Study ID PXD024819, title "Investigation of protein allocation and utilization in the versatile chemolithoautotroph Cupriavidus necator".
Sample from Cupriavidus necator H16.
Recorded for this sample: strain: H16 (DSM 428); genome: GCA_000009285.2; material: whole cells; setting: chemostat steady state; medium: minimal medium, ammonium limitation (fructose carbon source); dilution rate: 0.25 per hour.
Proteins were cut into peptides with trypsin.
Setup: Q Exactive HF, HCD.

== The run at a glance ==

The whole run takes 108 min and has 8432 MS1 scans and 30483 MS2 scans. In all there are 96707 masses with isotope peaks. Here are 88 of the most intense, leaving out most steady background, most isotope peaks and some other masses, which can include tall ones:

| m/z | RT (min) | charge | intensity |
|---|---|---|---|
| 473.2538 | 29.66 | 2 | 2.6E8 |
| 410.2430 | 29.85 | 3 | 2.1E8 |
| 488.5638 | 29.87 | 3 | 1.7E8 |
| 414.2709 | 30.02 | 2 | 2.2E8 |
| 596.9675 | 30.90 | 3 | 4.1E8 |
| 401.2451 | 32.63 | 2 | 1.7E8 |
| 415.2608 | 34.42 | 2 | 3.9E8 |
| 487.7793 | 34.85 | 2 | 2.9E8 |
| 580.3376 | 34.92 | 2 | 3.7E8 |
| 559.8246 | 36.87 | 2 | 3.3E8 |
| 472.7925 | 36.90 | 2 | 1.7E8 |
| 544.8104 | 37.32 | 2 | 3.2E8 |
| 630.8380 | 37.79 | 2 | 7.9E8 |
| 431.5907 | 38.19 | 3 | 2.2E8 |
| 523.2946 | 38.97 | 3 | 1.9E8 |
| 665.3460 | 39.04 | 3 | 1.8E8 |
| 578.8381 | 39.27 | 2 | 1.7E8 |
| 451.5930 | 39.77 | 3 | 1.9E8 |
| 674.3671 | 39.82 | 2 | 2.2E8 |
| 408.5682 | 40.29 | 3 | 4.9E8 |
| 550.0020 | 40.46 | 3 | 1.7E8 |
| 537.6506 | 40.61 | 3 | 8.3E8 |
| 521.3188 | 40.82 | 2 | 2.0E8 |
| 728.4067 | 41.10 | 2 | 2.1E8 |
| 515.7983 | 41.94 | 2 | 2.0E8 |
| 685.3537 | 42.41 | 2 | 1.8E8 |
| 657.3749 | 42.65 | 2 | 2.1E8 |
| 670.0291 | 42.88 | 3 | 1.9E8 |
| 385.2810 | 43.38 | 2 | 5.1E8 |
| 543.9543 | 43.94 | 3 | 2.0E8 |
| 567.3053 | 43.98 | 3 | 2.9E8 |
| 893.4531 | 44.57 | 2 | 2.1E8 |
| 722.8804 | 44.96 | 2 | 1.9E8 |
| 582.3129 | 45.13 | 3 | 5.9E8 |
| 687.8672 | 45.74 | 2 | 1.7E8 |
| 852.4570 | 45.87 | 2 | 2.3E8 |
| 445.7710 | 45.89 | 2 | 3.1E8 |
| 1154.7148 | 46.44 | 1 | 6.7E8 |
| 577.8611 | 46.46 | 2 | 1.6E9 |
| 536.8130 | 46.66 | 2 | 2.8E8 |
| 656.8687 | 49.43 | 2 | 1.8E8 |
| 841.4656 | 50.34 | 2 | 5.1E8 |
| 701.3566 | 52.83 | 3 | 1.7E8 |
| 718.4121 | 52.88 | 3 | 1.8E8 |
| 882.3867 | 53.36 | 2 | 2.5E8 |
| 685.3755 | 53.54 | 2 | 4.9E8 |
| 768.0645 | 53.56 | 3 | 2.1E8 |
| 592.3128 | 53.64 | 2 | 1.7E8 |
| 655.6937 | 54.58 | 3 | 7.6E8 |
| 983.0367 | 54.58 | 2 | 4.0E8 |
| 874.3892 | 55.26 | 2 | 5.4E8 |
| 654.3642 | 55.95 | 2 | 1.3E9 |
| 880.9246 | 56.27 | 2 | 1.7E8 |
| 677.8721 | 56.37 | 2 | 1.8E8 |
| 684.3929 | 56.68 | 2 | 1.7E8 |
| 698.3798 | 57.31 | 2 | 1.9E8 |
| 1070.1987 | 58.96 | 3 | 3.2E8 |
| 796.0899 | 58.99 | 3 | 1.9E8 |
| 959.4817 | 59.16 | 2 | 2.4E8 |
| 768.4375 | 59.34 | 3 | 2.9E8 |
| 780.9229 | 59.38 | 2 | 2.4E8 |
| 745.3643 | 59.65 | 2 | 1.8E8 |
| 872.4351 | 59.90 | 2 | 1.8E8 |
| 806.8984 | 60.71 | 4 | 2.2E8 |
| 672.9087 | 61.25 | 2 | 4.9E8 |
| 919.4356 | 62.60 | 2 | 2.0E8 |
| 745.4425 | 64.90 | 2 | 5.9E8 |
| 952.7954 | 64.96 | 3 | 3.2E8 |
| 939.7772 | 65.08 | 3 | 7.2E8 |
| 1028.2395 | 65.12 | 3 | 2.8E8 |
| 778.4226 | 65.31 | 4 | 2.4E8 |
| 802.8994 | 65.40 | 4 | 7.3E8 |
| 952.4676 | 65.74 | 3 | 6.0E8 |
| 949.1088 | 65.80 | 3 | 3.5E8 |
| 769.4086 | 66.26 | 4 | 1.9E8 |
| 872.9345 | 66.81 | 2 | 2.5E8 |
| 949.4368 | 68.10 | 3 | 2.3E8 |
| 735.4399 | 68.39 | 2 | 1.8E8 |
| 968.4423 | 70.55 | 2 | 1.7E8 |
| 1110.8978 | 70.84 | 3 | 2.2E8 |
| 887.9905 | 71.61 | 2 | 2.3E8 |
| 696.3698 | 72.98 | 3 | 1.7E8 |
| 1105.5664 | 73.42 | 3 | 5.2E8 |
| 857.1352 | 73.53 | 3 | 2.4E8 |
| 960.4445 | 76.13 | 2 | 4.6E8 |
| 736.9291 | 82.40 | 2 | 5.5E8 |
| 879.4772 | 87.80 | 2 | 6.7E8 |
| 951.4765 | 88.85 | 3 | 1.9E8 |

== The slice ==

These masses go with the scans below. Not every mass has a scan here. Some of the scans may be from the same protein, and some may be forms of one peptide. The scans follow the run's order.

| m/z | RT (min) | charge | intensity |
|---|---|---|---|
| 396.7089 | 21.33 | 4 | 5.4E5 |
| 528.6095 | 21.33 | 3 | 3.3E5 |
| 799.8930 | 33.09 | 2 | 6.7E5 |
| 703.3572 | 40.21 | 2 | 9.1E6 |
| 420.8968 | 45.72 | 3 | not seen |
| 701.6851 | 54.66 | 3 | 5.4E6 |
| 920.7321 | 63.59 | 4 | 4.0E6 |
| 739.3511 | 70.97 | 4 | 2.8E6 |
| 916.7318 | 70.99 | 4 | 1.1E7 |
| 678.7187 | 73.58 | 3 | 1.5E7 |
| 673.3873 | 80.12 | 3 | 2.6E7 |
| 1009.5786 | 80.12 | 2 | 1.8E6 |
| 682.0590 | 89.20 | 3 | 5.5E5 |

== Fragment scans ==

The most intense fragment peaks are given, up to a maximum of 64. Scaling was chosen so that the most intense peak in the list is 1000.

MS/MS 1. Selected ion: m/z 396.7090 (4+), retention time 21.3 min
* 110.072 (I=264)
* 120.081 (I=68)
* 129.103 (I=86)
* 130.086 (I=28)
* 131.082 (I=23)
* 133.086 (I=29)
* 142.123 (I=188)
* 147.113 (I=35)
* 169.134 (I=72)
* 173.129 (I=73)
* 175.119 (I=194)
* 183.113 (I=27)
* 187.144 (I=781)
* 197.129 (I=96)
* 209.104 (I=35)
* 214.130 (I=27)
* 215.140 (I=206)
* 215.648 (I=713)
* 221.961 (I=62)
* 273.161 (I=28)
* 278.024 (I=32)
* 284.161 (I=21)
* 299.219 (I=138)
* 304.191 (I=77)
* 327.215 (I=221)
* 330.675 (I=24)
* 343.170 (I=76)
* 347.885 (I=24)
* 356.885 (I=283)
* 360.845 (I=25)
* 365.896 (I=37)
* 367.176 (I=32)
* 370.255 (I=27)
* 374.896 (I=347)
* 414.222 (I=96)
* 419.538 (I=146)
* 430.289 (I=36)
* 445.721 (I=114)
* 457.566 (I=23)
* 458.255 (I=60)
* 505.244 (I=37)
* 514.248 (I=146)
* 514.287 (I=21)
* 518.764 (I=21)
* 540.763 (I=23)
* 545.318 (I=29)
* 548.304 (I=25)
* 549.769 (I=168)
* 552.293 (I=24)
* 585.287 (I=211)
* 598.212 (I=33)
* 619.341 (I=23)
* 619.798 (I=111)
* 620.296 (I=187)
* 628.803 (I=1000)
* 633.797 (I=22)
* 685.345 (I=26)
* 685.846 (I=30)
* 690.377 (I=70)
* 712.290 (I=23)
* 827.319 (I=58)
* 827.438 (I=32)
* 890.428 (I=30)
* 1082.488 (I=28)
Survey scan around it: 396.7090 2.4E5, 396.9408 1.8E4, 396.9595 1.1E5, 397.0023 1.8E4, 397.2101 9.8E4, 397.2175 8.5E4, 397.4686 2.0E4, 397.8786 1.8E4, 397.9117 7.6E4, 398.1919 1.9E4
Best match: ITLSAAHTEDDVRR [0.99]
Source protein: 8-amino-7-oxononanoate synthase (bioF, Q0KF88)
Ions assigned:
* 110.072 (I=264) = imm H
* 120.081 (I=68) = n/a
* 129.103 (I=86) = n/a
* 130.086 (I=28) = n/a
* 131.082 (I=23) = n/a
* 133.086 (I=29) = n/a
* 142.123 (I=188) = n/a
* 147.113 (I=35) = n/a
* 169.134 (I=72) = n/a
* 173.129 (I=73) = n/a
* 175.119 (I=194) = y1
* 183.113 (I=27) = n/a
* 187.144 (I=781) = a2
* 197.129 (I=96) = b2-18
* 209.104 (I=35) = internal-AH
* 214.130 (I=27) = n/a
* 215.140 (I=206) = b2
* 215.648 (I=713) = y3^2+
* 221.961 (I=62) = n/a
* 273.161 (I=28) = y4^2+
* 278.024 (I=32) = n/a
* 284.161 (I=21) = n/a
* 299.219 (I=138) = n/a
* 304.191 (I=77) = n/a
* 327.215 (I=221) = n/a
* 330.675 (I=24) = y5^2+
* 343.170 (I=76) = y8^3+
* 347.885 (I=24) = n/a
* 356.885 (I=283) = n/a
* 360.845 (I=25) = n/a
* 365.896 (I=37) = n/a
* 367.176 (I=32) = n/a
* 370.255 (I=27) = n/a
* 374.896 (I=347) = n/a
* 414.222 (I=96) = n/a
* 419.538 (I=146) = y11^3+
* 430.289 (I=36) = y3
* 445.721 (I=114) = y7^2+
* 457.566 (I=23) = n/a
* 458.255 (I=60) = n/a
* 505.244 (I=37) = y8-18^2+
* 514.248 (I=146) = y8^2+
* 514.287 (I=21) = n/a
* 518.764 (I=21) = n/a
* 540.763 (I=23) = y9-18^2+
* 545.318 (I=29) = y4
* 548.304 (I=25) = n/a
* 549.769 (I=168) = y9^2+
* 552.293 (I=24) = n/a
* 585.287 (I=211) = y10^2+
* 598.212 (I=33) = n/a
* 619.341 (I=23) = n/a
* 619.798 (I=111) = y11-18^2+
* 620.296 (I=187) = y11-17^2+
* 628.803 (I=1000) = y11^2+
* 633.797 (I=22) = n/a
* 685.345 (I=26) = y12^2+
* 685.846 (I=30) = y12^2+ 13C
* 690.377 (I=70) = n/a
* 712.290 (I=23) = n/a
* 827.319 (I=58) = n/a
* 827.438 (I=32) = n/a
* 890.428 (I=30) = y7
* 1082.488 (I=28) = n/a
Apparently also in the isolation window: RGLMTTVHAATATQK (4+, m/z 397.22): 147.113 y1, 214.130 b2, 327.215 b3, 458.255 b4, 548.304 y5, 619.341 y6, 690.377 y7, 827.438 y8

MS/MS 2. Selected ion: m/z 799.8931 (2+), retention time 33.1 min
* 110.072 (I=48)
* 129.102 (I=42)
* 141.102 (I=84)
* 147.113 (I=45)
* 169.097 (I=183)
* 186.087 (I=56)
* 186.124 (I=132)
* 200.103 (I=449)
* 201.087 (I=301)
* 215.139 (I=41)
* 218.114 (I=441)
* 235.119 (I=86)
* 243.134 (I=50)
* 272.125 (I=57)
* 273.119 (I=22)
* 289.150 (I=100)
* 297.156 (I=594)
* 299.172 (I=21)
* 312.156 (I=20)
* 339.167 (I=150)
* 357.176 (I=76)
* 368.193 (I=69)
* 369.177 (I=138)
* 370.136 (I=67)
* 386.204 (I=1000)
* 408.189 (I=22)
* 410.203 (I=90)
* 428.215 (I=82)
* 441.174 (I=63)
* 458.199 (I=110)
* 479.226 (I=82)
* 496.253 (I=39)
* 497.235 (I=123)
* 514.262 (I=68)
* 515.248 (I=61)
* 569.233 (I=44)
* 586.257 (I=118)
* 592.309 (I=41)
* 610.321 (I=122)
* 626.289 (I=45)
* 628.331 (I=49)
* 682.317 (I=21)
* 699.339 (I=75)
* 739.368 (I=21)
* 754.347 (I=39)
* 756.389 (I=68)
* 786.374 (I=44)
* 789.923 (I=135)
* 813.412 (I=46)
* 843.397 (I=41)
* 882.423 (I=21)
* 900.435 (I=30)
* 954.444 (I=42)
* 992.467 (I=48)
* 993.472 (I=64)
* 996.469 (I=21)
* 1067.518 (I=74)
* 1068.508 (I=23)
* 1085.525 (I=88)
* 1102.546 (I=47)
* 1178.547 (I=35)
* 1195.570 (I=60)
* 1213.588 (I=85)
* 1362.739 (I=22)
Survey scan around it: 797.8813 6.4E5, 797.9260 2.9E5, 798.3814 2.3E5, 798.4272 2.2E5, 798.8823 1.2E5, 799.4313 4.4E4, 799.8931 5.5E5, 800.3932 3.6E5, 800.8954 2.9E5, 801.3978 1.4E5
Best match: ELNASLQGSGGAQPAQA [0.99]
Source protein: Ferritin-like domain-containing protein (H16_A0139, Q0KFD0)
Ions assigned:
* 110.072 (I=48) = n/a
* 129.102 (I=42) = n/a
* 141.102 (I=84) = internal-PA-28
* 147.113 (I=45) = n/a
* 169.097 (I=183) = internal-PA
* 186.087 (I=56) = internal-NA
* 186.124 (I=132) = n/a
* 200.103 (I=449) = y2-18
* 201.087 (I=301) = y2-17
* 215.139 (I=41) = a2
* 218.114 (I=441) = y2
* 235.119 (I=86) = n/a
* 243.134 (I=50) = b2
* 272.125 (I=57) = y3-17
* 273.119 (I=22) = internal-NAS
* 289.150 (I=100) = y3
* 297.156 (I=594) = internal-AQP
* 299.172 (I=21) = internal-LNA
* 312.156 (I=20) = n/a
* 339.167 (I=150) = b3-18
* 357.176 (I=76) = b3
* 368.193 (I=69) = y4-18
* 369.177 (I=138) = y4-17
* 370.136 (I=67) = n/a
* 386.204 (I=1000) = y4
* 408.189 (I=22) = n/a
* 410.203 (I=90) = b4-18
* 428.215 (I=82) = b4
* 441.174 (I=63) = n/a
* 458.199 (I=110) = n/a
* 479.226 (I=82) = n/a
* 496.253 (I=39) = n/a
* 497.235 (I=123) = b5-18
* 514.262 (I=68) = y5
* 515.248 (I=61) = b5
* 569.233 (I=44) = n/a
* 586.257 (I=118) = n/a
* 592.309 (I=41) = n/a
* 610.321 (I=122) = b6-18
* 626.289 (I=45) = n/a
* 628.331 (I=49) = b6
* 682.317 (I=21) = y8-17
* 699.339 (I=75) = y8
* 739.368 (I=21) = b7-17
* 754.347 (I=39) = n/a
* 756.389 (I=68) = b7
* 786.374 (I=44) = y9
* 789.923 (I=135) = n/a
* 813.412 (I=46) = b8
* 843.397 (I=41) = y10
* 882.423 (I=21) = n/a
* 900.435 (I=30) = b9
* 954.444 (I=42) = n/a
* 992.467 (I=48) = n/a
* 993.472 (I=64) = n/a
* 996.469 (I=21) = b11-18
* 1067.518 (I=74) = b12-18
* 1068.508 (I=23) = n/a
* 1085.525 (I=88) = b12
* 1102.546 (I=47) = n/a
* 1178.547 (I=35) = n/a
* 1195.570 (I=60) = b13-18
* 1213.588 (I=85) = b13
* 1362.739 (I=22) = n/a

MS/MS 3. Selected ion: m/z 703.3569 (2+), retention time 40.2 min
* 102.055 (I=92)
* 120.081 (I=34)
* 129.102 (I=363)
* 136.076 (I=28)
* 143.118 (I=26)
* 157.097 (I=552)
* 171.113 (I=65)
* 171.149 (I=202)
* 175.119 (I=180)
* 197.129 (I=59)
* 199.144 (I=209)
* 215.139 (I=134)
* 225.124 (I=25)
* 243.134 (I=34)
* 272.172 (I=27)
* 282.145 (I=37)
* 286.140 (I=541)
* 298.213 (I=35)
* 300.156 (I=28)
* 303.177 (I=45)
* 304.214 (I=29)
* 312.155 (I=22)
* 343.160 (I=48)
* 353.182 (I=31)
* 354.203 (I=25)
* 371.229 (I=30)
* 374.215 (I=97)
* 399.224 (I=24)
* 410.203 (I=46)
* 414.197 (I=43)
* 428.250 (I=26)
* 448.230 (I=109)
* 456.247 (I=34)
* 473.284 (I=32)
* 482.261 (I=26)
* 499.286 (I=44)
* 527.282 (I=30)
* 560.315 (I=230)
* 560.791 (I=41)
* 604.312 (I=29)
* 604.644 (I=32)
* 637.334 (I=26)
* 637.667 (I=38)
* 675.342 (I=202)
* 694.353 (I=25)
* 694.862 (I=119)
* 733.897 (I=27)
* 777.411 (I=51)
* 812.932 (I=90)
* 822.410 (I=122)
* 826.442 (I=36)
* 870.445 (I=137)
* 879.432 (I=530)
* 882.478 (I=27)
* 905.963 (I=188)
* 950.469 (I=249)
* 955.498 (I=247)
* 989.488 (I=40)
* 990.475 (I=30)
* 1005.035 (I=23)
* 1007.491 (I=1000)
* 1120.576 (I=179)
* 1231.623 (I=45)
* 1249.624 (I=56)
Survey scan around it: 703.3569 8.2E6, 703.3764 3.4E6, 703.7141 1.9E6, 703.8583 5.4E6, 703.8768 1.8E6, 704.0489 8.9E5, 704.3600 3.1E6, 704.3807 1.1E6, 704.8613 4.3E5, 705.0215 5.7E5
Best match: GVEIGAGFDSVAQR [0.99]
Source protein: Chorismate synthase (aroC, Q0KC14)
Ions assigned:
* 102.055 (I=92) = imm E
* 120.081 (I=34) = imm F
* 129.102 (I=363) = a2
* 136.076 (I=28) = n/a
* 143.118 (I=26) = internal-IG-28
* 157.097 (I=552) = b2
* 171.113 (I=65) = internal-IG
* 171.149 (I=202) = n/a
* 175.119 (I=180) = y1
* 197.129 (I=59) = n/a
* 199.144 (I=209) = n/a
* 215.139 (I=134) = internal-EI-28
* 225.124 (I=25) = internal-EI-18
* 243.134 (I=34) = internal-EI
* 272.172 (I=27) = n/a
* 282.145 (I=37) = internal-EIG-18
* 286.140 (I=541) = b3
* 298.213 (I=35) = n/a
* 300.156 (I=28) = internal-EIG
* 303.177 (I=45) = y2
* 304.214 (I=29) = n/a
* 312.155 (I=22) = n/a
* 343.160 (I=48) = n/a
* 353.182 (I=31) = n/a
* 354.203 (I=25) = n/a
* 371.229 (I=30) = a4
* 374.215 (I=97) = y3
* 399.224 (I=24) = b4
* 410.203 (I=46) = n/a
* 414.197 (I=43) = n/a
* 428.250 (I=26) = a5
* 448.230 (I=109) = n/a
* 456.247 (I=34) = b5
* 473.284 (I=32) = y4
* 482.261 (I=26) = n/a
* 499.286 (I=44) = a6
* 527.282 (I=30) = b6
* 560.315 (I=230) = y5
* 560.791 (I=41) = y11^2+
* 604.312 (I=29) = n/a
* 604.644 (I=32) = n/a
* 637.334 (I=26) = n/a
* 637.667 (I=38) = n/a
* 675.342 (I=202) = y6
* 694.353 (I=25) = parent-18^2+
* 694.862 (I=119) = n/a
* 733.897 (I=27) = n/a
* 777.411 (I=51) = n/a
* 812.932 (I=90) = n/a
* 822.410 (I=122) = y7
* 826.442 (I=36) = n/a
* 870.445 (I=137) = n/a
* 879.432 (I=530) = y8
* 882.478 (I=27) = n/a
* 905.963 (I=188) = n/a
* 950.469 (I=249) = y9
* 955.498 (I=247) = n/a
* 989.488 (I=40) = y10-18
* 990.475 (I=30) = n/a
* 1005.035 (I=23) = n/a
* 1007.491 (I=1000) = y10
* 1120.576 (I=179) = y11
* 1231.623 (I=45) = n/a
* 1249.624 (I=56) = y12

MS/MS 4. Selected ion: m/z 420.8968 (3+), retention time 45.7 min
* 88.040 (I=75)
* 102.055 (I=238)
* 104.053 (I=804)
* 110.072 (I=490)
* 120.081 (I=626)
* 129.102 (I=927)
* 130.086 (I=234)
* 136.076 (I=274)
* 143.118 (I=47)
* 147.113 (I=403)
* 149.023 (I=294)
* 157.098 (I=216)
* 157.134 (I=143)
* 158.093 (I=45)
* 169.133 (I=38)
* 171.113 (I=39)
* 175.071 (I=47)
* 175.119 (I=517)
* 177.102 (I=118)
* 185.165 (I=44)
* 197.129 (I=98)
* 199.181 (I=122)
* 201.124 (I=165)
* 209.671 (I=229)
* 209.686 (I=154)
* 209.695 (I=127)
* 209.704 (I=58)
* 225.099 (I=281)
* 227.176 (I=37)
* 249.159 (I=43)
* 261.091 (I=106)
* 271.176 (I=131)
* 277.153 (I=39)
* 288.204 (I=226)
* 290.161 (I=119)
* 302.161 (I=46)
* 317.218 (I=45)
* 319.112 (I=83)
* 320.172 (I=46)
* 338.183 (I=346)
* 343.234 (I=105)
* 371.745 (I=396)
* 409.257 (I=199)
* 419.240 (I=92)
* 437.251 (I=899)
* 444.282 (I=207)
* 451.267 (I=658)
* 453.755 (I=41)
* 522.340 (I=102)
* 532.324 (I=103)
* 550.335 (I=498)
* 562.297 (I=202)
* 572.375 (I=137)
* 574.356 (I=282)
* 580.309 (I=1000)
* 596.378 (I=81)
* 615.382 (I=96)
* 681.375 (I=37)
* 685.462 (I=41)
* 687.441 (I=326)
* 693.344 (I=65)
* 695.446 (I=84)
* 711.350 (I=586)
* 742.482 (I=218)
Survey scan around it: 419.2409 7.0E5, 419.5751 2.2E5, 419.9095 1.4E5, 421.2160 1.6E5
Best match: HSLVLMEYLR [0.99]
Source protein: Ferritin-like domain-containing protein (H16_A0139, Q0KFD0)
Ions assigned:
* 88.040 (I=75) = n/a
* 102.055 (I=238) = imm E
* 104.053 (I=804) = imm M
* 110.072 (I=490) = imm H
* 120.081 (I=626) = n/a
* 129.102 (I=927) = n/a
* 130.086 (I=234) = n/a
* 136.076 (I=274) = imm Y
* 143.118 (I=47) = n/a
* 147.113 (I=403) = n/a
* 149.023 (I=294) = n/a
* 157.098 (I=216) = n/a
* 157.134 (I=143) = n/a
* 158.093 (I=45) = y1-17
* 169.133 (I=38) = n/a
* 171.113 (I=39) = n/a
* 175.071 (I=47) = n/a
* 175.119 (I=517) = y1
* 177.102 (I=118) = n/a
* 185.165 (I=44) = n/a
* 197.129 (I=98) = n/a
* 199.181 (I=122) = n/a
* 201.124 (I=165) = internal-SL
* 209.671 (I=229) = n/a
* 209.686 (I=154) = n/a
* 209.695 (I=127) = n/a
* 209.704 (I=58) = n/a
* 225.099 (I=281) = b2
* 227.176 (I=37) = n/a
* 249.159 (I=43) = internal-YL-28
* 261.091 (I=106) = internal-ME
* 271.176 (I=131) = y2-17
* 277.153 (I=39) = internal-YL
* 288.204 (I=226) = y2
* 290.161 (I=119) = n/a
* 302.161 (I=46) = n/a
* 317.218 (I=45) = n/a
* 319.112 (I=83) = n/a
* 320.172 (I=46) = b3-18
* 338.183 (I=346) = b3
* 343.234 (I=105) = n/a
* 371.745 (I=396) = n/a
* 409.257 (I=199) = a4
* 419.240 (I=92) = b4-18
* 437.251 (I=899) = b4
* 444.282 (I=207) = n/a
* 451.267 (I=658) = y3
* 453.755 (I=41) = n/a
* 522.340 (I=102) = a5
* 532.324 (I=103) = b5-18
* 550.335 (I=498) = b5
* 562.297 (I=202) = y4-18
* 572.375 (I=137) = n/a
* 574.356 (I=282) = n/a
* 580.309 (I=1000) = y4
* 596.378 (I=81) = n/a
* 615.382 (I=96) = n/a
* 681.375 (I=37) = b6
* 685.462 (I=41) = n/a
* 687.441 (I=326) = n/a
* 693.344 (I=65) = y5-18
* 695.446 (I=84) = n/a
* 711.350 (I=586) = y5
* 742.482 (I=218) = n/a

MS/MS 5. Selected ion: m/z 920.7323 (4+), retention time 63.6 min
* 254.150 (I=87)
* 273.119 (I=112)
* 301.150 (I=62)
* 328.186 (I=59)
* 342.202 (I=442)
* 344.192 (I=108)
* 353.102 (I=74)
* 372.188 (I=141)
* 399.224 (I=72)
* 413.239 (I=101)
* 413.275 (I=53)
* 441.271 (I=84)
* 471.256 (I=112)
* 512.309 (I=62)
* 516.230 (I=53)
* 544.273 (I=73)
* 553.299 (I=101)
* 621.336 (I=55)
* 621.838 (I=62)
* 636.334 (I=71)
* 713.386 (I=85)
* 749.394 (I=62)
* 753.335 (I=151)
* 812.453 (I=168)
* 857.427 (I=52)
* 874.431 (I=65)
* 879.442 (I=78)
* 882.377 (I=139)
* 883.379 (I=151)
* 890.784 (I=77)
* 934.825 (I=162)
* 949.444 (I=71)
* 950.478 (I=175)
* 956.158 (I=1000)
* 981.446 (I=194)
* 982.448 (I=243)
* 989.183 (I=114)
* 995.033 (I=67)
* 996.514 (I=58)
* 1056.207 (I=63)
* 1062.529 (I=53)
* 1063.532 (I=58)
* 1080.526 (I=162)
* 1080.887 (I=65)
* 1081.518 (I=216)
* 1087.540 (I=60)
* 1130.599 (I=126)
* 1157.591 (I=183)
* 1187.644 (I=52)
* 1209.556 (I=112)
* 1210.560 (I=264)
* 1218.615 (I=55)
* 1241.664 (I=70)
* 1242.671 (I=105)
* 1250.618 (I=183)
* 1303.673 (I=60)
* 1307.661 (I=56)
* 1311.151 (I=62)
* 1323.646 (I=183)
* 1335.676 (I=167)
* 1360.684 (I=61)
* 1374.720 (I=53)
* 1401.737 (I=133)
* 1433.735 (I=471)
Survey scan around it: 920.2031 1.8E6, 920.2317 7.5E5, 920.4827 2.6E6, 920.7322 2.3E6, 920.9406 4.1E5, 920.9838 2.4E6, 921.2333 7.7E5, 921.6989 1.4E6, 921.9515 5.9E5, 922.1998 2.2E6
Best match: IEVVASNVPVGLGEPLFDRLDADIAHAMM[Oxidation]GINAVK with an M+2 precursor [0.55]; alternatively IEVVASNVPVGLGEPLFDRLDADIAHAM[Oxidation]MGINAVK with an M+2 precursor [0.35]
Source protein: Chorismate synthase (aroC, Q0KC14)
Ions assigned for the first candidate:
* 254.150 (I=87) = internal-PVG
* 273.119 (I=112) = internal-ASN
* 301.150 (I=62) = internal-SNV
* 328.186 (I=59) = internal-EVV
* 342.202 (I=442) = b3
* 344.192 (I=108) = n/a
* 353.102 (I=74) = n/a
* 372.188 (I=141) = internal-VASN
* 399.224 (I=72) = internal-EVVA
* 413.239 (I=101) = n/a
* 413.275 (I=53) = a4
* 441.271 (I=84) = b4
* 471.256 (I=112) = n/a
* 512.309 (I=62) = b5
* 516.230 (I=53) = n/a
* 544.273 (I=73) = y10^2+
* 553.299 (I=101) = internal-PVGLGE
* 621.336 (I=55) = n/a
* 621.838 (I=62) = n/a
* 636.334 (I=71) = y12^2+
* 713.386 (I=85) = b7
* 749.394 (I=62) = n/a
* 753.335 (I=151) = n/a
* 812.453 (I=168) = b8
* 857.427 (I=52) = n/a
* 874.431 (I=65) = n/a
* 879.442 (I=78) = y8
* 882.377 (I=139) = n/a
* 883.379 (I=151) = n/a
* 890.784 (I=77) = y25^3+
* 934.825 (I=162) = n/a
* 949.444 (I=71) = n/a
* 950.478 (I=175) = y9
* 956.158 (I=1000) = y27^3+
* 981.446 (I=194) = n/a
* 982.448 (I=243) = n/a
* 989.183 (I=114) = y28^3+
* 995.033 (I=67) = n/a
* 996.514 (I=58) = n/a
* 1056.207 (I=63) = y30^3+
* 1062.529 (I=53) = n/a
* 1063.532 (I=58) = n/a
* 1080.526 (I=162) = n/a
* 1080.887 (I=65) = n/a
* 1081.518 (I=216) = n/a
* 1087.540 (I=60) = y10
* 1130.599 (I=126) = n/a
* 1157.591 (I=183) = y21^2+
* 1187.644 (I=52) = n/a
* 1209.556 (I=112) = n/a
* 1210.560 (I=264) = n/a
* 1218.615 (I=55) = y23-64^2+
* 1241.664 (I=70) = n/a
* 1242.671 (I=105) = n/a
* 1250.618 (I=183) = y23^2+
* 1303.673 (I=60) = y25-64^2+
* 1307.661 (I=56) = n/a
* 1311.151 (I=62) = n/a
* 1323.646 (I=183) = n/a
* 1335.676 (I=167) = y25^2+
* 1360.684 (I=61) = n/a
* 1374.720 (I=53) = n/a
* 1401.737 (I=133) = y27-64^2+
* 1433.735 (I=471) = y27^2+

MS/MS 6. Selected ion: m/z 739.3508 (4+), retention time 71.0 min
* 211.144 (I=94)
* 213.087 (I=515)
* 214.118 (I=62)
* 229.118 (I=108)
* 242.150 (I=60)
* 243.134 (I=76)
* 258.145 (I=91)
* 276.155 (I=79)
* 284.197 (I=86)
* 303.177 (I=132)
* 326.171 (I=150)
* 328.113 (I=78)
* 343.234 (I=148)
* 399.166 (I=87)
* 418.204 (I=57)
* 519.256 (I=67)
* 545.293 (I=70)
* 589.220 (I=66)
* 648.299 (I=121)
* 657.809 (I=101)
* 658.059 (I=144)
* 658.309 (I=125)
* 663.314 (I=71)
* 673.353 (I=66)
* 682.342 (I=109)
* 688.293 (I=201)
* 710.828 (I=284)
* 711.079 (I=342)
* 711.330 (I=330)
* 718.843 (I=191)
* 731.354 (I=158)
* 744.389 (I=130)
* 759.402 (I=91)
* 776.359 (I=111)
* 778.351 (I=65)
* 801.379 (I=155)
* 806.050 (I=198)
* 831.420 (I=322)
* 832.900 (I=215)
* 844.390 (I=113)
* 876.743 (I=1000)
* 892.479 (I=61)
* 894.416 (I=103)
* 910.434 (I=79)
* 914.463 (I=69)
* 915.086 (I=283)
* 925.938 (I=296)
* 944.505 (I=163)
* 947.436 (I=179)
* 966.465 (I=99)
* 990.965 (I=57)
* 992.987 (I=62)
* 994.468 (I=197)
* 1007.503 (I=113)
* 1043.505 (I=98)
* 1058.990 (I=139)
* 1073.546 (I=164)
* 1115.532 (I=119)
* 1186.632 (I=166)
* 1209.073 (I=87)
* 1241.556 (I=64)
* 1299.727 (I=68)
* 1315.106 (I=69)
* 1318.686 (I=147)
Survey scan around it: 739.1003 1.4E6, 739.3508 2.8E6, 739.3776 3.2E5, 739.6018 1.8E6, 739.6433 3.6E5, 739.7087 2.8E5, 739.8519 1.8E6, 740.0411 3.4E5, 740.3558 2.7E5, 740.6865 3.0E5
Best match: LPDPDWLEHWLDEQIRFDEGWEK with an M+1 precursor [0.99]
Source protein: Ferritin-like domain-containing protein (H16_A0139, Q0KFD0)
Ions assigned:
* 211.144 (I=94) = b2
* 213.087 (I=515) = internal-PD
* 214.118 (I=62) = n/a
* 229.118 (I=108) = internal-LD
* 242.150 (I=60) = internal-QI
* 243.134 (I=76) = internal-LE
* 258.145 (I=91) = y2-18
* 276.155 (I=79) = y2
* 284.197 (I=86) = n/a
* 303.177 (I=132) = n/a
* 326.171 (I=150) = b3
* 328.113 (I=78) = internal-DPD
* 343.234 (I=148) = n/a
* 399.166 (I=87) = internal-PDW
* 418.204 (I=57) = n/a
* 519.256 (I=67) = y4
* 545.293 (I=70) = n/a
* 589.220 (I=66) = n/a
* 648.299 (I=121) = y5
* 657.809 (I=101) = y20^4+
* 658.059 (I=144) = y20^4+ 13C
* 658.309 (I=125) = y20^4+ 13C2
* 663.314 (I=71) = y15^3+
* 673.353 (I=66) = n/a
* 682.342 (I=109) = n/a
* 688.293 (I=201) = n/a
* 710.828 (I=284) = y22^4+
* 711.079 (I=342) = y22^4+ 13C
* 711.330 (I=330) = y22^4+ 13C2
* 718.843 (I=191) = y11^2+
* 731.354 (I=158) = n/a
* 744.389 (I=130) = n/a
* 759.402 (I=91) = n/a
* 776.359 (I=111) = y12^2+
* 778.351 (I=65) = internal-PDWLEH
* 801.379 (I=155) = n/a
* 806.050 (I=198) = y18^3+
* 831.420 (I=322) = n/a
* 832.900 (I=215) = y13^2+
* 844.390 (I=113) = y19^3+
* 876.743 (I=1000) = y20^3+
* 892.479 (I=61) = n/a
* 894.416 (I=103) = n/a
* 910.434 (I=79) = n/a
* 914.463 (I=69) = n/a
* 915.086 (I=283) = y21^3+
* 925.938 (I=296) = y14^2+
* 944.505 (I=163) = n/a
* 947.436 (I=179) = y22^3+
* 966.465 (I=99) = b8
* 990.965 (I=57) = n/a
* 992.987 (I=62) = n/a
* 994.468 (I=197) = y15^2+
* 1007.503 (I=113) = n/a
* 1043.505 (I=98) = n/a
* 1058.990 (I=139) = y16^2+
* 1073.546 (I=164) = n/a
* 1115.532 (I=119) = y17^2+
* 1186.632 (I=166) = n/a
* 1209.073 (I=87) = b19-18^2+
* 1241.556 (I=64) = n/a
* 1299.727 (I=68) = n/a
* 1315.106 (I=69) = n/a
* 1318.686 (I=147) = n/a

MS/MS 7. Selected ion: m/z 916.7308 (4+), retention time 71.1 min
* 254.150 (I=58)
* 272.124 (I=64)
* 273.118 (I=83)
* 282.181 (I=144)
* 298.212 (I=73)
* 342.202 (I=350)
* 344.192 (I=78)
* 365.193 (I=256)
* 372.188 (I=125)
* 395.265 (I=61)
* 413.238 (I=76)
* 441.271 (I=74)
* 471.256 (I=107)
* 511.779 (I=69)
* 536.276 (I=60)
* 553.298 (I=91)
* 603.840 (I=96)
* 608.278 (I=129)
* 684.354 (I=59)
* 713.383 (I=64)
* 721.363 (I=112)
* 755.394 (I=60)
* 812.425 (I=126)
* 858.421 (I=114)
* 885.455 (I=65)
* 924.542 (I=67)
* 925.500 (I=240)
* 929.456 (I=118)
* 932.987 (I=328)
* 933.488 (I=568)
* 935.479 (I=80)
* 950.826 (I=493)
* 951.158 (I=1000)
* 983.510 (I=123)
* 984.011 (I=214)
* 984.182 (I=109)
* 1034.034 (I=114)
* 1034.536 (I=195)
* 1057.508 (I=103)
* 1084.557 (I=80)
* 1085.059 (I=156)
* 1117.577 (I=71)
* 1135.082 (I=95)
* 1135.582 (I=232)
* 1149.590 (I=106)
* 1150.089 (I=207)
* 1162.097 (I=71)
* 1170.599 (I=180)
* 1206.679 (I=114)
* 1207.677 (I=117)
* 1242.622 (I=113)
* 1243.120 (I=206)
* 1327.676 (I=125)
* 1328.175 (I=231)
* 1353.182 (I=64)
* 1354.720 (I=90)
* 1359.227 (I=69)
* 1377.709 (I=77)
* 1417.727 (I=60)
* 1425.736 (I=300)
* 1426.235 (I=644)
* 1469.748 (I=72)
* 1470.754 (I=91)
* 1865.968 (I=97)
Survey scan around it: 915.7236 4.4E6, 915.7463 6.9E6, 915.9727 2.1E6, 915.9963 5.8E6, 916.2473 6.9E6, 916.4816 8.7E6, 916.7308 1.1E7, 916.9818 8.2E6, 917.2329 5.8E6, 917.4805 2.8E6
Best match: IEVVASNVPVGLGEPLFDRLDADIAHAMMGIN[Deamidated]AVK with an M+1 precursor [0.40]; alternatively IEVVASNVPVGLGEPLFDRLDADIAHAMMGINAVK with an M+2 precursor [0.35]; alternatively IEVVASN[Deamidated]VPVGLGEPLFDRLDADIAHAMMGINAVK with an M+1 precursor [0.10]
Source protein: Chorismate synthase (aroC, Q0KC14)
Ions assigned for the first candidate:
* 254.150 (I=58) = internal-PVG
* 272.124 (I=64) = n/a
* 273.118 (I=83) = internal-ASN
* 282.181 (I=144) = n/a
* 298.212 (I=73) = n/a
* 342.202 (I=350) = b3
* 344.192 (I=78) = n/a
* 365.193 (I=256) = n/a
* 372.188 (I=125) = internal-VASN
* 395.265 (I=61) = n/a
* 413.238 (I=76) = n/a
* 441.271 (I=74) = b4
* 471.256 (I=107) = n/a
* 511.779 (I=69) = n/a
* 536.276 (I=60) = n/a
* 553.298 (I=91) = internal-PVGLGE
* 603.840 (I=96) = n/a
* 608.278 (I=129) = n/a
* 684.354 (I=59) = n/a
* 713.383 (I=64) = b7
* 721.363 (I=112) = n/a
* 755.394 (I=60) = n/a
* 812.425 (I=126) = n/a
* 858.421 (I=114) = n/a
* 885.455 (I=65) = n/a
* 924.542 (I=67) = n/a
* 925.500 (I=240) = n/a
* 929.456 (I=118) = n/a
* 932.987 (I=328) = n/a
* 933.488 (I=568) = n/a
* 935.479 (I=80) = y9
* 950.826 (I=493) = n/a
* 951.158 (I=1000) = y27^3+
* 983.510 (I=123) = n/a
* 984.011 (I=214) = n/a
* 984.182 (I=109) = y28^3+
* 1034.034 (I=114) = n/a
* 1034.536 (I=195) = n/a
* 1057.508 (I=103) = n/a
* 1084.557 (I=80) = n/a
* 1085.059 (I=156) = n/a
* 1117.577 (I=71) = n/a
* 1135.082 (I=95) = n/a
* 1135.582 (I=232) = n/a
* 1149.590 (I=106) = n/a
* 1150.089 (I=207) = y21^2+
* 1162.097 (I=71) = n/a
* 1170.599 (I=180) = n/a
* 1206.679 (I=114) = n/a
* 1207.677 (I=117) = n/a
* 1242.622 (I=113) = n/a
* 1243.120 (I=206) = y23^2+
* 1327.676 (I=125) = n/a
* 1328.175 (I=231) = y25^2+
* 1353.182 (I=64) = n/a
* 1354.720 (I=90) = n/a
* 1359.227 (I=69) = n/a
* 1377.709 (I=77) = y26^2+
* 1417.727 (I=60) = y27-17^2+
* 1425.736 (I=300) = n/a
* 1426.235 (I=644) = y27^2+
* 1469.748 (I=72) = n/a
* 1470.754 (I=91) = n/a
* 1865.968 (I=97) = n/a

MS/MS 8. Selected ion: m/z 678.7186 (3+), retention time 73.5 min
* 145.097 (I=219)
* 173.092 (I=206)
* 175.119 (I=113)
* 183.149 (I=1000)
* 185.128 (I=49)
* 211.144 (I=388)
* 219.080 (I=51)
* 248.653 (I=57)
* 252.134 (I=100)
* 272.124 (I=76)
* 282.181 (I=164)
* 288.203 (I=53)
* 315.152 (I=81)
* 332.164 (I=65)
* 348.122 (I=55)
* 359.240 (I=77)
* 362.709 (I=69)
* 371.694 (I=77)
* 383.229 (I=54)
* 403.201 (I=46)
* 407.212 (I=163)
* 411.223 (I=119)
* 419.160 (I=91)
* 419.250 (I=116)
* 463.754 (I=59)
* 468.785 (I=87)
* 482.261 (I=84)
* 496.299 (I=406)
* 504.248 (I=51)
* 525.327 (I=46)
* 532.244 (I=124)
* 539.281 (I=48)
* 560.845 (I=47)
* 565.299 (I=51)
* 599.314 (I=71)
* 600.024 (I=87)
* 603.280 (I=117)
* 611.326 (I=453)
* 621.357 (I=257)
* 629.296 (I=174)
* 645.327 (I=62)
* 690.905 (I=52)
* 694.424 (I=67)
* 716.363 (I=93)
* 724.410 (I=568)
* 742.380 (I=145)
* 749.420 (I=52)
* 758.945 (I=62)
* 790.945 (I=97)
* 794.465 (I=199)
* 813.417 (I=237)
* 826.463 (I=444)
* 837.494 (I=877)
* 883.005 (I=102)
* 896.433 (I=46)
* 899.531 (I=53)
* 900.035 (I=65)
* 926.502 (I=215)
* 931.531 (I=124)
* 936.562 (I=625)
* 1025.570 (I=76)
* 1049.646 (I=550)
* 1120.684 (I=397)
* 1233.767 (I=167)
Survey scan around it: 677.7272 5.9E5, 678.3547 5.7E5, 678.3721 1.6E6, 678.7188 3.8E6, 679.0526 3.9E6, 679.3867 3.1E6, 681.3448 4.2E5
Best match: ATPIAEAM[Oxidation]LALVLIDHALR [0.99]
Source protein: Chorismate synthase (aroC, Q0KC14)
Ions assigned:
* 145.097 (I=219) = a2
* 173.092 (I=206) = b2
* 175.119 (I=113) = y1
* 183.149 (I=1000) = internal-PI-28
* 185.128 (I=49) = internal-IA
* 211.144 (I=388) = internal-PI
* 219.080 (I=51) = internal-AM[Oxidation]
* 248.653 (I=57) = y4^2+
* 252.134 (I=100) = b3-18
* 272.124 (I=76) = internal-AEA
* 282.181 (I=164) = internal-PIA
* 288.203 (I=53) = y2
* 315.152 (I=81) = n/a
* 332.164 (I=65) = internal-AM[Oxidation]L
* 348.122 (I=55) = internal-EAM[Oxidation]
* 359.240 (I=77) = y3
* 362.709 (I=69) = y6^2+
* 371.694 (I=77) = n/a
* 383.229 (I=54) = b4
* 403.201 (I=46) = internal-AM[Oxidation]LA
* 407.212 (I=163) = n/a
* 411.223 (I=119) = internal-PIAE
* 419.160 (I=91) = internal-AEAM[Oxidation]
* 419.250 (I=116) = y7^2+
* 463.754 (I=59) = n/a
* 468.785 (I=87) = y8^2+
* 482.261 (I=84) = internal-PIAEA
* 496.299 (I=406) = y4
* 504.248 (I=51) = n/a
* 525.327 (I=46) = y9^2+
* 532.244 (I=124) = n/a
* 539.281 (I=48) = n/a
* 560.845 (I=47) = y10^2+
* 565.299 (I=51) = b6-18
* 599.314 (I=71) = n/a
* 600.024 (I=87) = n/a
* 603.280 (I=117) = n/a
* 611.326 (I=453) = y5
* 621.357 (I=257) = y17^3+
* 629.296 (I=174) = internal-PIAEAM[Oxidation]
* 645.327 (I=62) = n/a
* 690.905 (I=52) = y12^2+
* 694.424 (I=67) = n/a
* 716.363 (I=93) = n/a
* 724.410 (I=568) = y6
* 742.380 (I=145) = n/a
* 749.420 (I=52) = n/a
* 758.945 (I=62) = y14-64^2+
* 790.945 (I=97) = y14^2+
* 794.465 (I=199) = y15-64^2+
* 813.417 (I=237) = n/a
* 826.463 (I=444) = y15^2+
* 837.494 (I=877) = y7
* 883.005 (I=102) = y16^2+
* 896.433 (I=46) = n/a
* 899.531 (I=53) = y17-64^2+
* 900.035 (I=65) = y17-64^2+ 13C
* 926.502 (I=215) = n/a
* 931.531 (I=124) = y17^2+
* 936.562 (I=625) = y8
* 1025.570 (I=76) = n/a
* 1049.646 (I=550) = y9
* 1120.684 (I=397) = y10
* 1233.767 (I=167) = y11

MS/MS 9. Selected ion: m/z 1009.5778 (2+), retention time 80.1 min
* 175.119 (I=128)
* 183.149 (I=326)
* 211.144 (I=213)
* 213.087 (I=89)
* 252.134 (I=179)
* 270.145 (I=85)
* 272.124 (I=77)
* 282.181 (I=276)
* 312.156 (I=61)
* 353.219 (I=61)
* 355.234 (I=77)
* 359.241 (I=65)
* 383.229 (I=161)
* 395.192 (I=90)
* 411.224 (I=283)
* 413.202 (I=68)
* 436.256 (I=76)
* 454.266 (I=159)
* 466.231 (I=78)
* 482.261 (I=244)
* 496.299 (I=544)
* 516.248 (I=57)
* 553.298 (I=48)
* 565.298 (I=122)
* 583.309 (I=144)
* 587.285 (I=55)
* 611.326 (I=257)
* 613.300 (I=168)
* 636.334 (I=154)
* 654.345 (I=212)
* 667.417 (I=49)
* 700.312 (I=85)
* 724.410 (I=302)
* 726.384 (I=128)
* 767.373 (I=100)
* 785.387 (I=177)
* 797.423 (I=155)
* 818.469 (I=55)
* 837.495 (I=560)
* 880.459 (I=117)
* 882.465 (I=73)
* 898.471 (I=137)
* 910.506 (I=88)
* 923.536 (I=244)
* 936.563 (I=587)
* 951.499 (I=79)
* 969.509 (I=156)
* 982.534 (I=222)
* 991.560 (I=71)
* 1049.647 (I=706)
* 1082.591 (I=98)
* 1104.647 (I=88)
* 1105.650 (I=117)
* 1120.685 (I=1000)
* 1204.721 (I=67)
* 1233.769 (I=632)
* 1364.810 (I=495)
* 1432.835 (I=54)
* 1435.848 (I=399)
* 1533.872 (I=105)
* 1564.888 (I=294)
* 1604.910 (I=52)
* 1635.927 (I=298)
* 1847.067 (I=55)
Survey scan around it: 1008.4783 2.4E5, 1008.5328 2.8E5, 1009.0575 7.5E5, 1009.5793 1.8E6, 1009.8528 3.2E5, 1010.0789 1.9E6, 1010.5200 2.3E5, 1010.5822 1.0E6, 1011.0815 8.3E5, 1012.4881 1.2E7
Against scan 8, this peptide measures about 15.99 Da lighter. Shared peaks include scan 8's y4, y5, y6, y7, y8, y9, y10 and y11. Moved by the same mass, divided by the ion's charge: that scan's y15^2+ to 818.469, y17^2+ to 923.536.
Best match: ATPIAEAMLALVLIDHALR [0.99]
Source protein: Chorismate synthase (aroC, Q0KC14)
Ions assigned:
* 175.119 (I=128) = y1
* 183.149 (I=326) = internal-PI-28
* 211.144 (I=213) = internal-PI
* 213.087 (I=89) = n/a
* 252.134 (I=179) = b3-18
* 270.145 (I=85) = b3
* 272.124 (I=77) = internal-AEA
* 282.181 (I=276) = internal-PIA
* 312.156 (I=61) = n/a
* 353.219 (I=61) = n/a
* 355.234 (I=77) = a4
* 359.241 (I=65) = y3
* 383.229 (I=161) = b4
* 395.192 (I=90) = n/a
* 411.224 (I=283) = internal-PIAE
* 413.202 (I=68) = n/a
* 436.256 (I=76) = b5-18
* 454.266 (I=159) = b5
* 466.231 (I=78) = n/a
* 482.261 (I=244) = internal-PIAEA
* 496.299 (I=544) = y4
* 516.248 (I=57) = n/a
* 553.298 (I=48) = n/a
* 565.298 (I=122) = b6-18
* 583.309 (I=144) = b6
* 587.285 (I=55) = n/a
* 611.326 (I=257) = y5
* 613.300 (I=168) = internal-PIAEAM
* 636.334 (I=154) = b7-18
* 654.345 (I=212) = b7
* 667.417 (I=49) = n/a
* 700.312 (I=85) = n/a
* 724.410 (I=302) = y6
* 726.384 (I=128) = n/a
* 767.373 (I=100) = b8-18
* 785.387 (I=177) = b8
* 797.423 (I=155) = n/a
* 818.469 (I=55) = y15^2+
* 837.495 (I=560) = y7
* 880.459 (I=117) = b9-18
* 882.465 (I=73) = n/a
* 898.471 (I=137) = b9
* 910.506 (I=88) = n/a
* 923.536 (I=244) = y17^2+
* 936.563 (I=587) = y8
* 951.499 (I=79) = b10-18
* 969.509 (I=156) = b10
* 982.534 (I=222) = n/a
* 991.560 (I=71) = n/a
* 1049.647 (I=706) = y9
* 1082.591 (I=98) = b11
* 1104.647 (I=88) = n/a
* 1105.650 (I=117) = n/a
* 1120.685 (I=1000) = y10
* 1204.721 (I=67) = n/a
* 1233.769 (I=632) = y11
* 1364.810 (I=495) = y12
* 1432.835 (I=54) = n/a
* 1435.848 (I=399) = y13
* 1533.872 (I=105) = n/a
* 1564.888 (I=294) = y14
* 1604.910 (I=52) = n/a
* 1635.927 (I=298) = y15
* 1847.067 (I=55) = n/a

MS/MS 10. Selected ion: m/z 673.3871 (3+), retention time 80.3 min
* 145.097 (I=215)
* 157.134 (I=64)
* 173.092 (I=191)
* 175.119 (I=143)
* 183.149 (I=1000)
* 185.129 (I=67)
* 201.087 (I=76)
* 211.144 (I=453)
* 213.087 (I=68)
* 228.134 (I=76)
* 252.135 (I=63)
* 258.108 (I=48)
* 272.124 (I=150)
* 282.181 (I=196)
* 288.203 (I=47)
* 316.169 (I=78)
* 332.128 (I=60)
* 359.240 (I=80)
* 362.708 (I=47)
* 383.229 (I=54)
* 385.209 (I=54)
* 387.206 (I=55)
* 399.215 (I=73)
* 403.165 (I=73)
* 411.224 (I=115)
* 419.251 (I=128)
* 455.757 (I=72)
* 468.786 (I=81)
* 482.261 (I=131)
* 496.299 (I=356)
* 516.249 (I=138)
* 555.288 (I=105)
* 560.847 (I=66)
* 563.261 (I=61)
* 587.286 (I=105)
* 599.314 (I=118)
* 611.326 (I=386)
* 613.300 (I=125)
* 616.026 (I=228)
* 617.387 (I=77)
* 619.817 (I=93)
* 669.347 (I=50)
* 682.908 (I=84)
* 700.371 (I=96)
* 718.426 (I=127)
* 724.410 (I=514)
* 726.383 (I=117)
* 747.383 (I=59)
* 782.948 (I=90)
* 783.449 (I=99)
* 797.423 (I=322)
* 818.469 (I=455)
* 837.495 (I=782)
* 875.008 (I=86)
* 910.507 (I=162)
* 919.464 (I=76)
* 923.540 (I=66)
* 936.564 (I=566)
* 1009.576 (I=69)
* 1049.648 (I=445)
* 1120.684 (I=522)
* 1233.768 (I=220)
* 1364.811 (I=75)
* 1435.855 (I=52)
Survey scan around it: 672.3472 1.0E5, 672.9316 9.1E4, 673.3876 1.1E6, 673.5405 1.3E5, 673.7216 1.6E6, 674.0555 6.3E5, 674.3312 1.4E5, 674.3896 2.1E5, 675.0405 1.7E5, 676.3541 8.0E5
Same neutral mass as scan 9, in a different charge state and at about the same time. Recurring here: that scan's y8, y9, y10, y11, y12, y13, y15^2+ and y17^2+.
Best match: ATPIAEAMLALVLIDHALR [0.99]
Source protein: Chorismate synthase (aroC, Q0KC14)
Ions assigned:
* 145.097 (I=215) = a2
* 157.134 (I=64) = internal-IA-28
* 173.092 (I=191) = b2
* 175.119 (I=143) = y1
* 183.149 (I=1000) = internal-PI-28
* 185.129 (I=67) = internal-IA
* 201.087 (I=76) = internal-AE
* 211.144 (I=453) = internal-PI
* 213.087 (I=68) = n/a
* 228.134 (I=76) = n/a
* 252.135 (I=63) = b3-18
* 258.108 (I=48) = n/a
* 272.124 (I=150) = internal-AEA
* 282.181 (I=196) = internal-PIA
* 288.203 (I=47) = y2
* 316.169 (I=78) = internal-AML
* 332.128 (I=60) = internal-EAM
* 359.240 (I=80) = y3
* 362.708 (I=47) = y6^2+
* 383.229 (I=54) = b4
* 385.209 (I=54) = internal-IAEA
* 387.206 (I=55) = internal-AMLA
* 399.215 (I=73) = n/a
* 403.165 (I=73) = internal-AEAM
* 411.224 (I=115) = internal-PIAE
* 419.251 (I=128) = y7^2+
* 455.757 (I=72) = n/a
* 468.786 (I=81) = y8^2+
* 482.261 (I=131) = internal-PIAEA
* 496.299 (I=356) = y4
* 516.249 (I=138) = n/a
* 555.288 (I=105) = n/a
* 560.847 (I=66) = y10^2+
* 563.261 (I=61) = n/a
* 587.286 (I=105) = n/a
* 599.314 (I=118) = n/a
* 611.326 (I=386) = y5
* 613.300 (I=125) = internal-PIAEAM
* 616.026 (I=228) = y17^3+
* 617.387 (I=77) = y11^2+
* 619.817 (I=93) = n/a
* 669.347 (I=50) = n/a
* 682.908 (I=84) = y12^2+
* 700.371 (I=96) = n/a
* 718.426 (I=127) = y13^2+
* 724.410 (I=514) = y6
* 726.383 (I=117) = n/a
* 747.383 (I=59) = n/a
* 782.948 (I=90) = y14^2+
* 783.449 (I=99) = y14^2+ 13C
* 797.423 (I=322) = n/a
* 818.469 (I=455) = y15^2+
* 837.495 (I=782) = y7
* 875.008 (I=86) = y16^2+
* 910.507 (I=162) = n/a
* 919.464 (I=76) = n/a
* 923.540 (I=66) = y17^2+
* 936.564 (I=566) = y8
* 1009.576 (I=69) = parent^2+
* 1049.648 (I=445) = y9
* 1120.684 (I=522) = y10
* 1233.768 (I=220) = y11
* 1364.811 (I=75) = y12
* 1435.855 (I=52) = y13

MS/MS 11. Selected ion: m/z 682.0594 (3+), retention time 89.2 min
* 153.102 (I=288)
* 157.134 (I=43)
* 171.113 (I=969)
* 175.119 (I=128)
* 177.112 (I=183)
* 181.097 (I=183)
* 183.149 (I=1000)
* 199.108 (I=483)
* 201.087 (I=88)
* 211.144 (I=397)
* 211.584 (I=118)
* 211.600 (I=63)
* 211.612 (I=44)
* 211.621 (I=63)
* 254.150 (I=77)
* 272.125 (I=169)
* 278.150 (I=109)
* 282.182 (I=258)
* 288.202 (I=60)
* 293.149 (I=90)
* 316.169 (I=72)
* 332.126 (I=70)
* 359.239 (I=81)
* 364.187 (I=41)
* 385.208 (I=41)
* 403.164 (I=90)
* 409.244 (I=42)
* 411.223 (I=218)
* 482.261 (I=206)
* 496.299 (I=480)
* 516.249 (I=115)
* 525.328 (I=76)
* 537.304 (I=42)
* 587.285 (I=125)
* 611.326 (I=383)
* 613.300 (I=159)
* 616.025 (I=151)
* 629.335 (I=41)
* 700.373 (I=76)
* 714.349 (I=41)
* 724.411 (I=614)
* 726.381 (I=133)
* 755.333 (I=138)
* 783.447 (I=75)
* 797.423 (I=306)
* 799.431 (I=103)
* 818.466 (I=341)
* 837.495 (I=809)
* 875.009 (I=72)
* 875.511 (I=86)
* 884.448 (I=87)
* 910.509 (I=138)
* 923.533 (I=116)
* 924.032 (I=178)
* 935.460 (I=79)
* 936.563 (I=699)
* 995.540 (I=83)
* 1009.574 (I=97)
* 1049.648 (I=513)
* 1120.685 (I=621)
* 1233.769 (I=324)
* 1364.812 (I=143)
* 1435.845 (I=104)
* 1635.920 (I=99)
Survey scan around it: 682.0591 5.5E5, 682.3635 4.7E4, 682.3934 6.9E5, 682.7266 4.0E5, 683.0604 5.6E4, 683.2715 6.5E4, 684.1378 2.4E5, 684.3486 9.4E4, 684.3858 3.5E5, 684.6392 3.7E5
Against scan 9, the neutral mass is about 26.02 Da heavier. Recurring here: that scan's y9, y10, y11, y12, y13, y15, y15^2+ and y17^2+. Moved by the same mass: that scan's b4 to 409.244.
Best match: [Delta:H(2)C(2)]-ATPIAEAMLALVLIDHALR [0.85]; alternatively something else [0.15]
Source protein: Chorismate synthase (aroC, Q0KC14)
Ions assigned:
* 153.102 (I=288) = n/a
* 157.134 (I=43) = n/a
* 171.113 (I=969) = a2
* 175.119 (I=128) = y1
* 177.112 (I=183) = n/a
* 181.097 (I=183) = b2-18
* 183.149 (I=1000) = internal-PI-28
* 199.108 (I=483) = b2
* 201.087 (I=88) = internal-AE
* 211.144 (I=397) = internal-PI
* 211.584 (I=118) = n/a
* 211.600 (I=63) = n/a
* 211.612 (I=44) = n/a
* 211.621 (I=63) = n/a
* 254.150 (I=77) = n/a
* 272.125 (I=169) = internal-AEA
* 278.150 (I=109) = b3-18
* 282.182 (I=258) = internal-PIA
* 288.202 (I=60) = y2
* 293.149 (I=90) = n/a
* 316.169 (I=72) = internal-AML
* 332.126 (I=70) = internal-EAM
* 359.239 (I=81) = y3
* 364.187 (I=41) = n/a
* 385.208 (I=41) = internal-IAEA
* 403.164 (I=90) = internal-AEAM
* 409.244 (I=42) = b4
* 411.223 (I=218) = internal-PIAE
* 482.261 (I=206) = internal-PIAEA
* 496.299 (I=480) = y4
* 516.249 (I=115) = n/a
* 525.328 (I=76) = y9^2+
* 537.304 (I=42) = n/a
* 587.285 (I=125) = n/a
* 611.326 (I=383) = y5
* 613.300 (I=159) = internal-PIAEAM
* 616.025 (I=151) = y17^3+
* 629.335 (I=41) = n/a
* 700.373 (I=76) = n/a
* 714.349 (I=41) = n/a
* 724.411 (I=614) = y6
* 726.381 (I=133) = n/a
* 755.333 (I=138) = n/a
* 783.447 (I=75) = n/a
* 797.423 (I=306) = n/a
* 799.431 (I=103) = n/a
* 818.466 (I=341) = y15^2+
* 837.495 (I=809) = y7
* 875.009 (I=72) = y16^2+
* 875.511 (I=86) = y16^2+ 13C
* 884.448 (I=87) = n/a
* 910.509 (I=138) = n/a
* 923.533 (I=116) = y17^2+
* 924.032 (I=178) = y17^2+ 13C
* 935.460 (I=79) = n/a
* 936.563 (I=699) = y8
* 995.540 (I=83) = n/a
* 1009.574 (I=97) = n/a
* 1049.648 (I=513) = y9
* 1120.685 (I=621) = y10
* 1233.769 (I=324) = y11
* 1364.812 (I=143) = y12
* 1435.845 (I=104) = y13
* 1635.920 (I=99) = y15

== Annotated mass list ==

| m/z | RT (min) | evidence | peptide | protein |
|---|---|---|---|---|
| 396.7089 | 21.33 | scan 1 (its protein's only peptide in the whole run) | ITLSAAHTEDDVRR | bioF (rests on one peptide) |
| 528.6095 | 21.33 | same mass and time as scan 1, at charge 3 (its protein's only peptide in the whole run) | ITLSAAHTEDDVRR | bioF (rests on one peptide) |
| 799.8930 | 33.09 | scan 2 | ELNASLQGSGGAQPAQA | Ferritin-like domain-containing protein (Q0KFD0) |
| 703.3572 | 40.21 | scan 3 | GVEIGAGFDSVAQR | aroC |
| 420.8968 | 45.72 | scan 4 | HSLVLMEYLR | Ferritin-like domain-containing protein (Q0KFD0) |
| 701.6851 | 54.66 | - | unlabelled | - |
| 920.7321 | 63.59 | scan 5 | IEVVASNVPVGLGEPLFDRLDADIAHAMM[Oxidation]GINAVK with an M+2 precursor (site uncertain) | aroC |
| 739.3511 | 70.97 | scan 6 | LPDPDWLEHWLDEQIRFDEGWEK with an M+1 precursor | Ferritin-like domain-containing protein (Q0KFD0) |
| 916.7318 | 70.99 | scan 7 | IEVVASNVPVGLGEPLFDRLDADIAHAMMGIN[Deamidated]AVK with an M+1 precursor (uncertain) | aroC |
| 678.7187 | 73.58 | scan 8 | ATPIAEAM[Oxidation]LALVLIDHALR | aroC |
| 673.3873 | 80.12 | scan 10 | ATPIAEAMLALVLIDHALR | aroC |
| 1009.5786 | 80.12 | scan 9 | ATPIAEAMLALVLIDHALR | aroC |
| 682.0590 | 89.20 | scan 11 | [Delta:H(2)C(2)]-ATPIAEAMLALVLIDHALR | aroC |

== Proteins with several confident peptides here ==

- Scans 2, 4 and 6: 3 peptides of Ferritin-like domain-containing protein (H16_A0139, Q0KFD0). These scans cover residues 80-89, 219-241 and 271-287 of its 287 residues.
- Scans 3, 5, 7, 8, 9, 10 and 11: 3 peptides of Chorismate synthase (aroC, Q0KC14). These scans cover residues 207-255 and 328-346 of its 369 residues.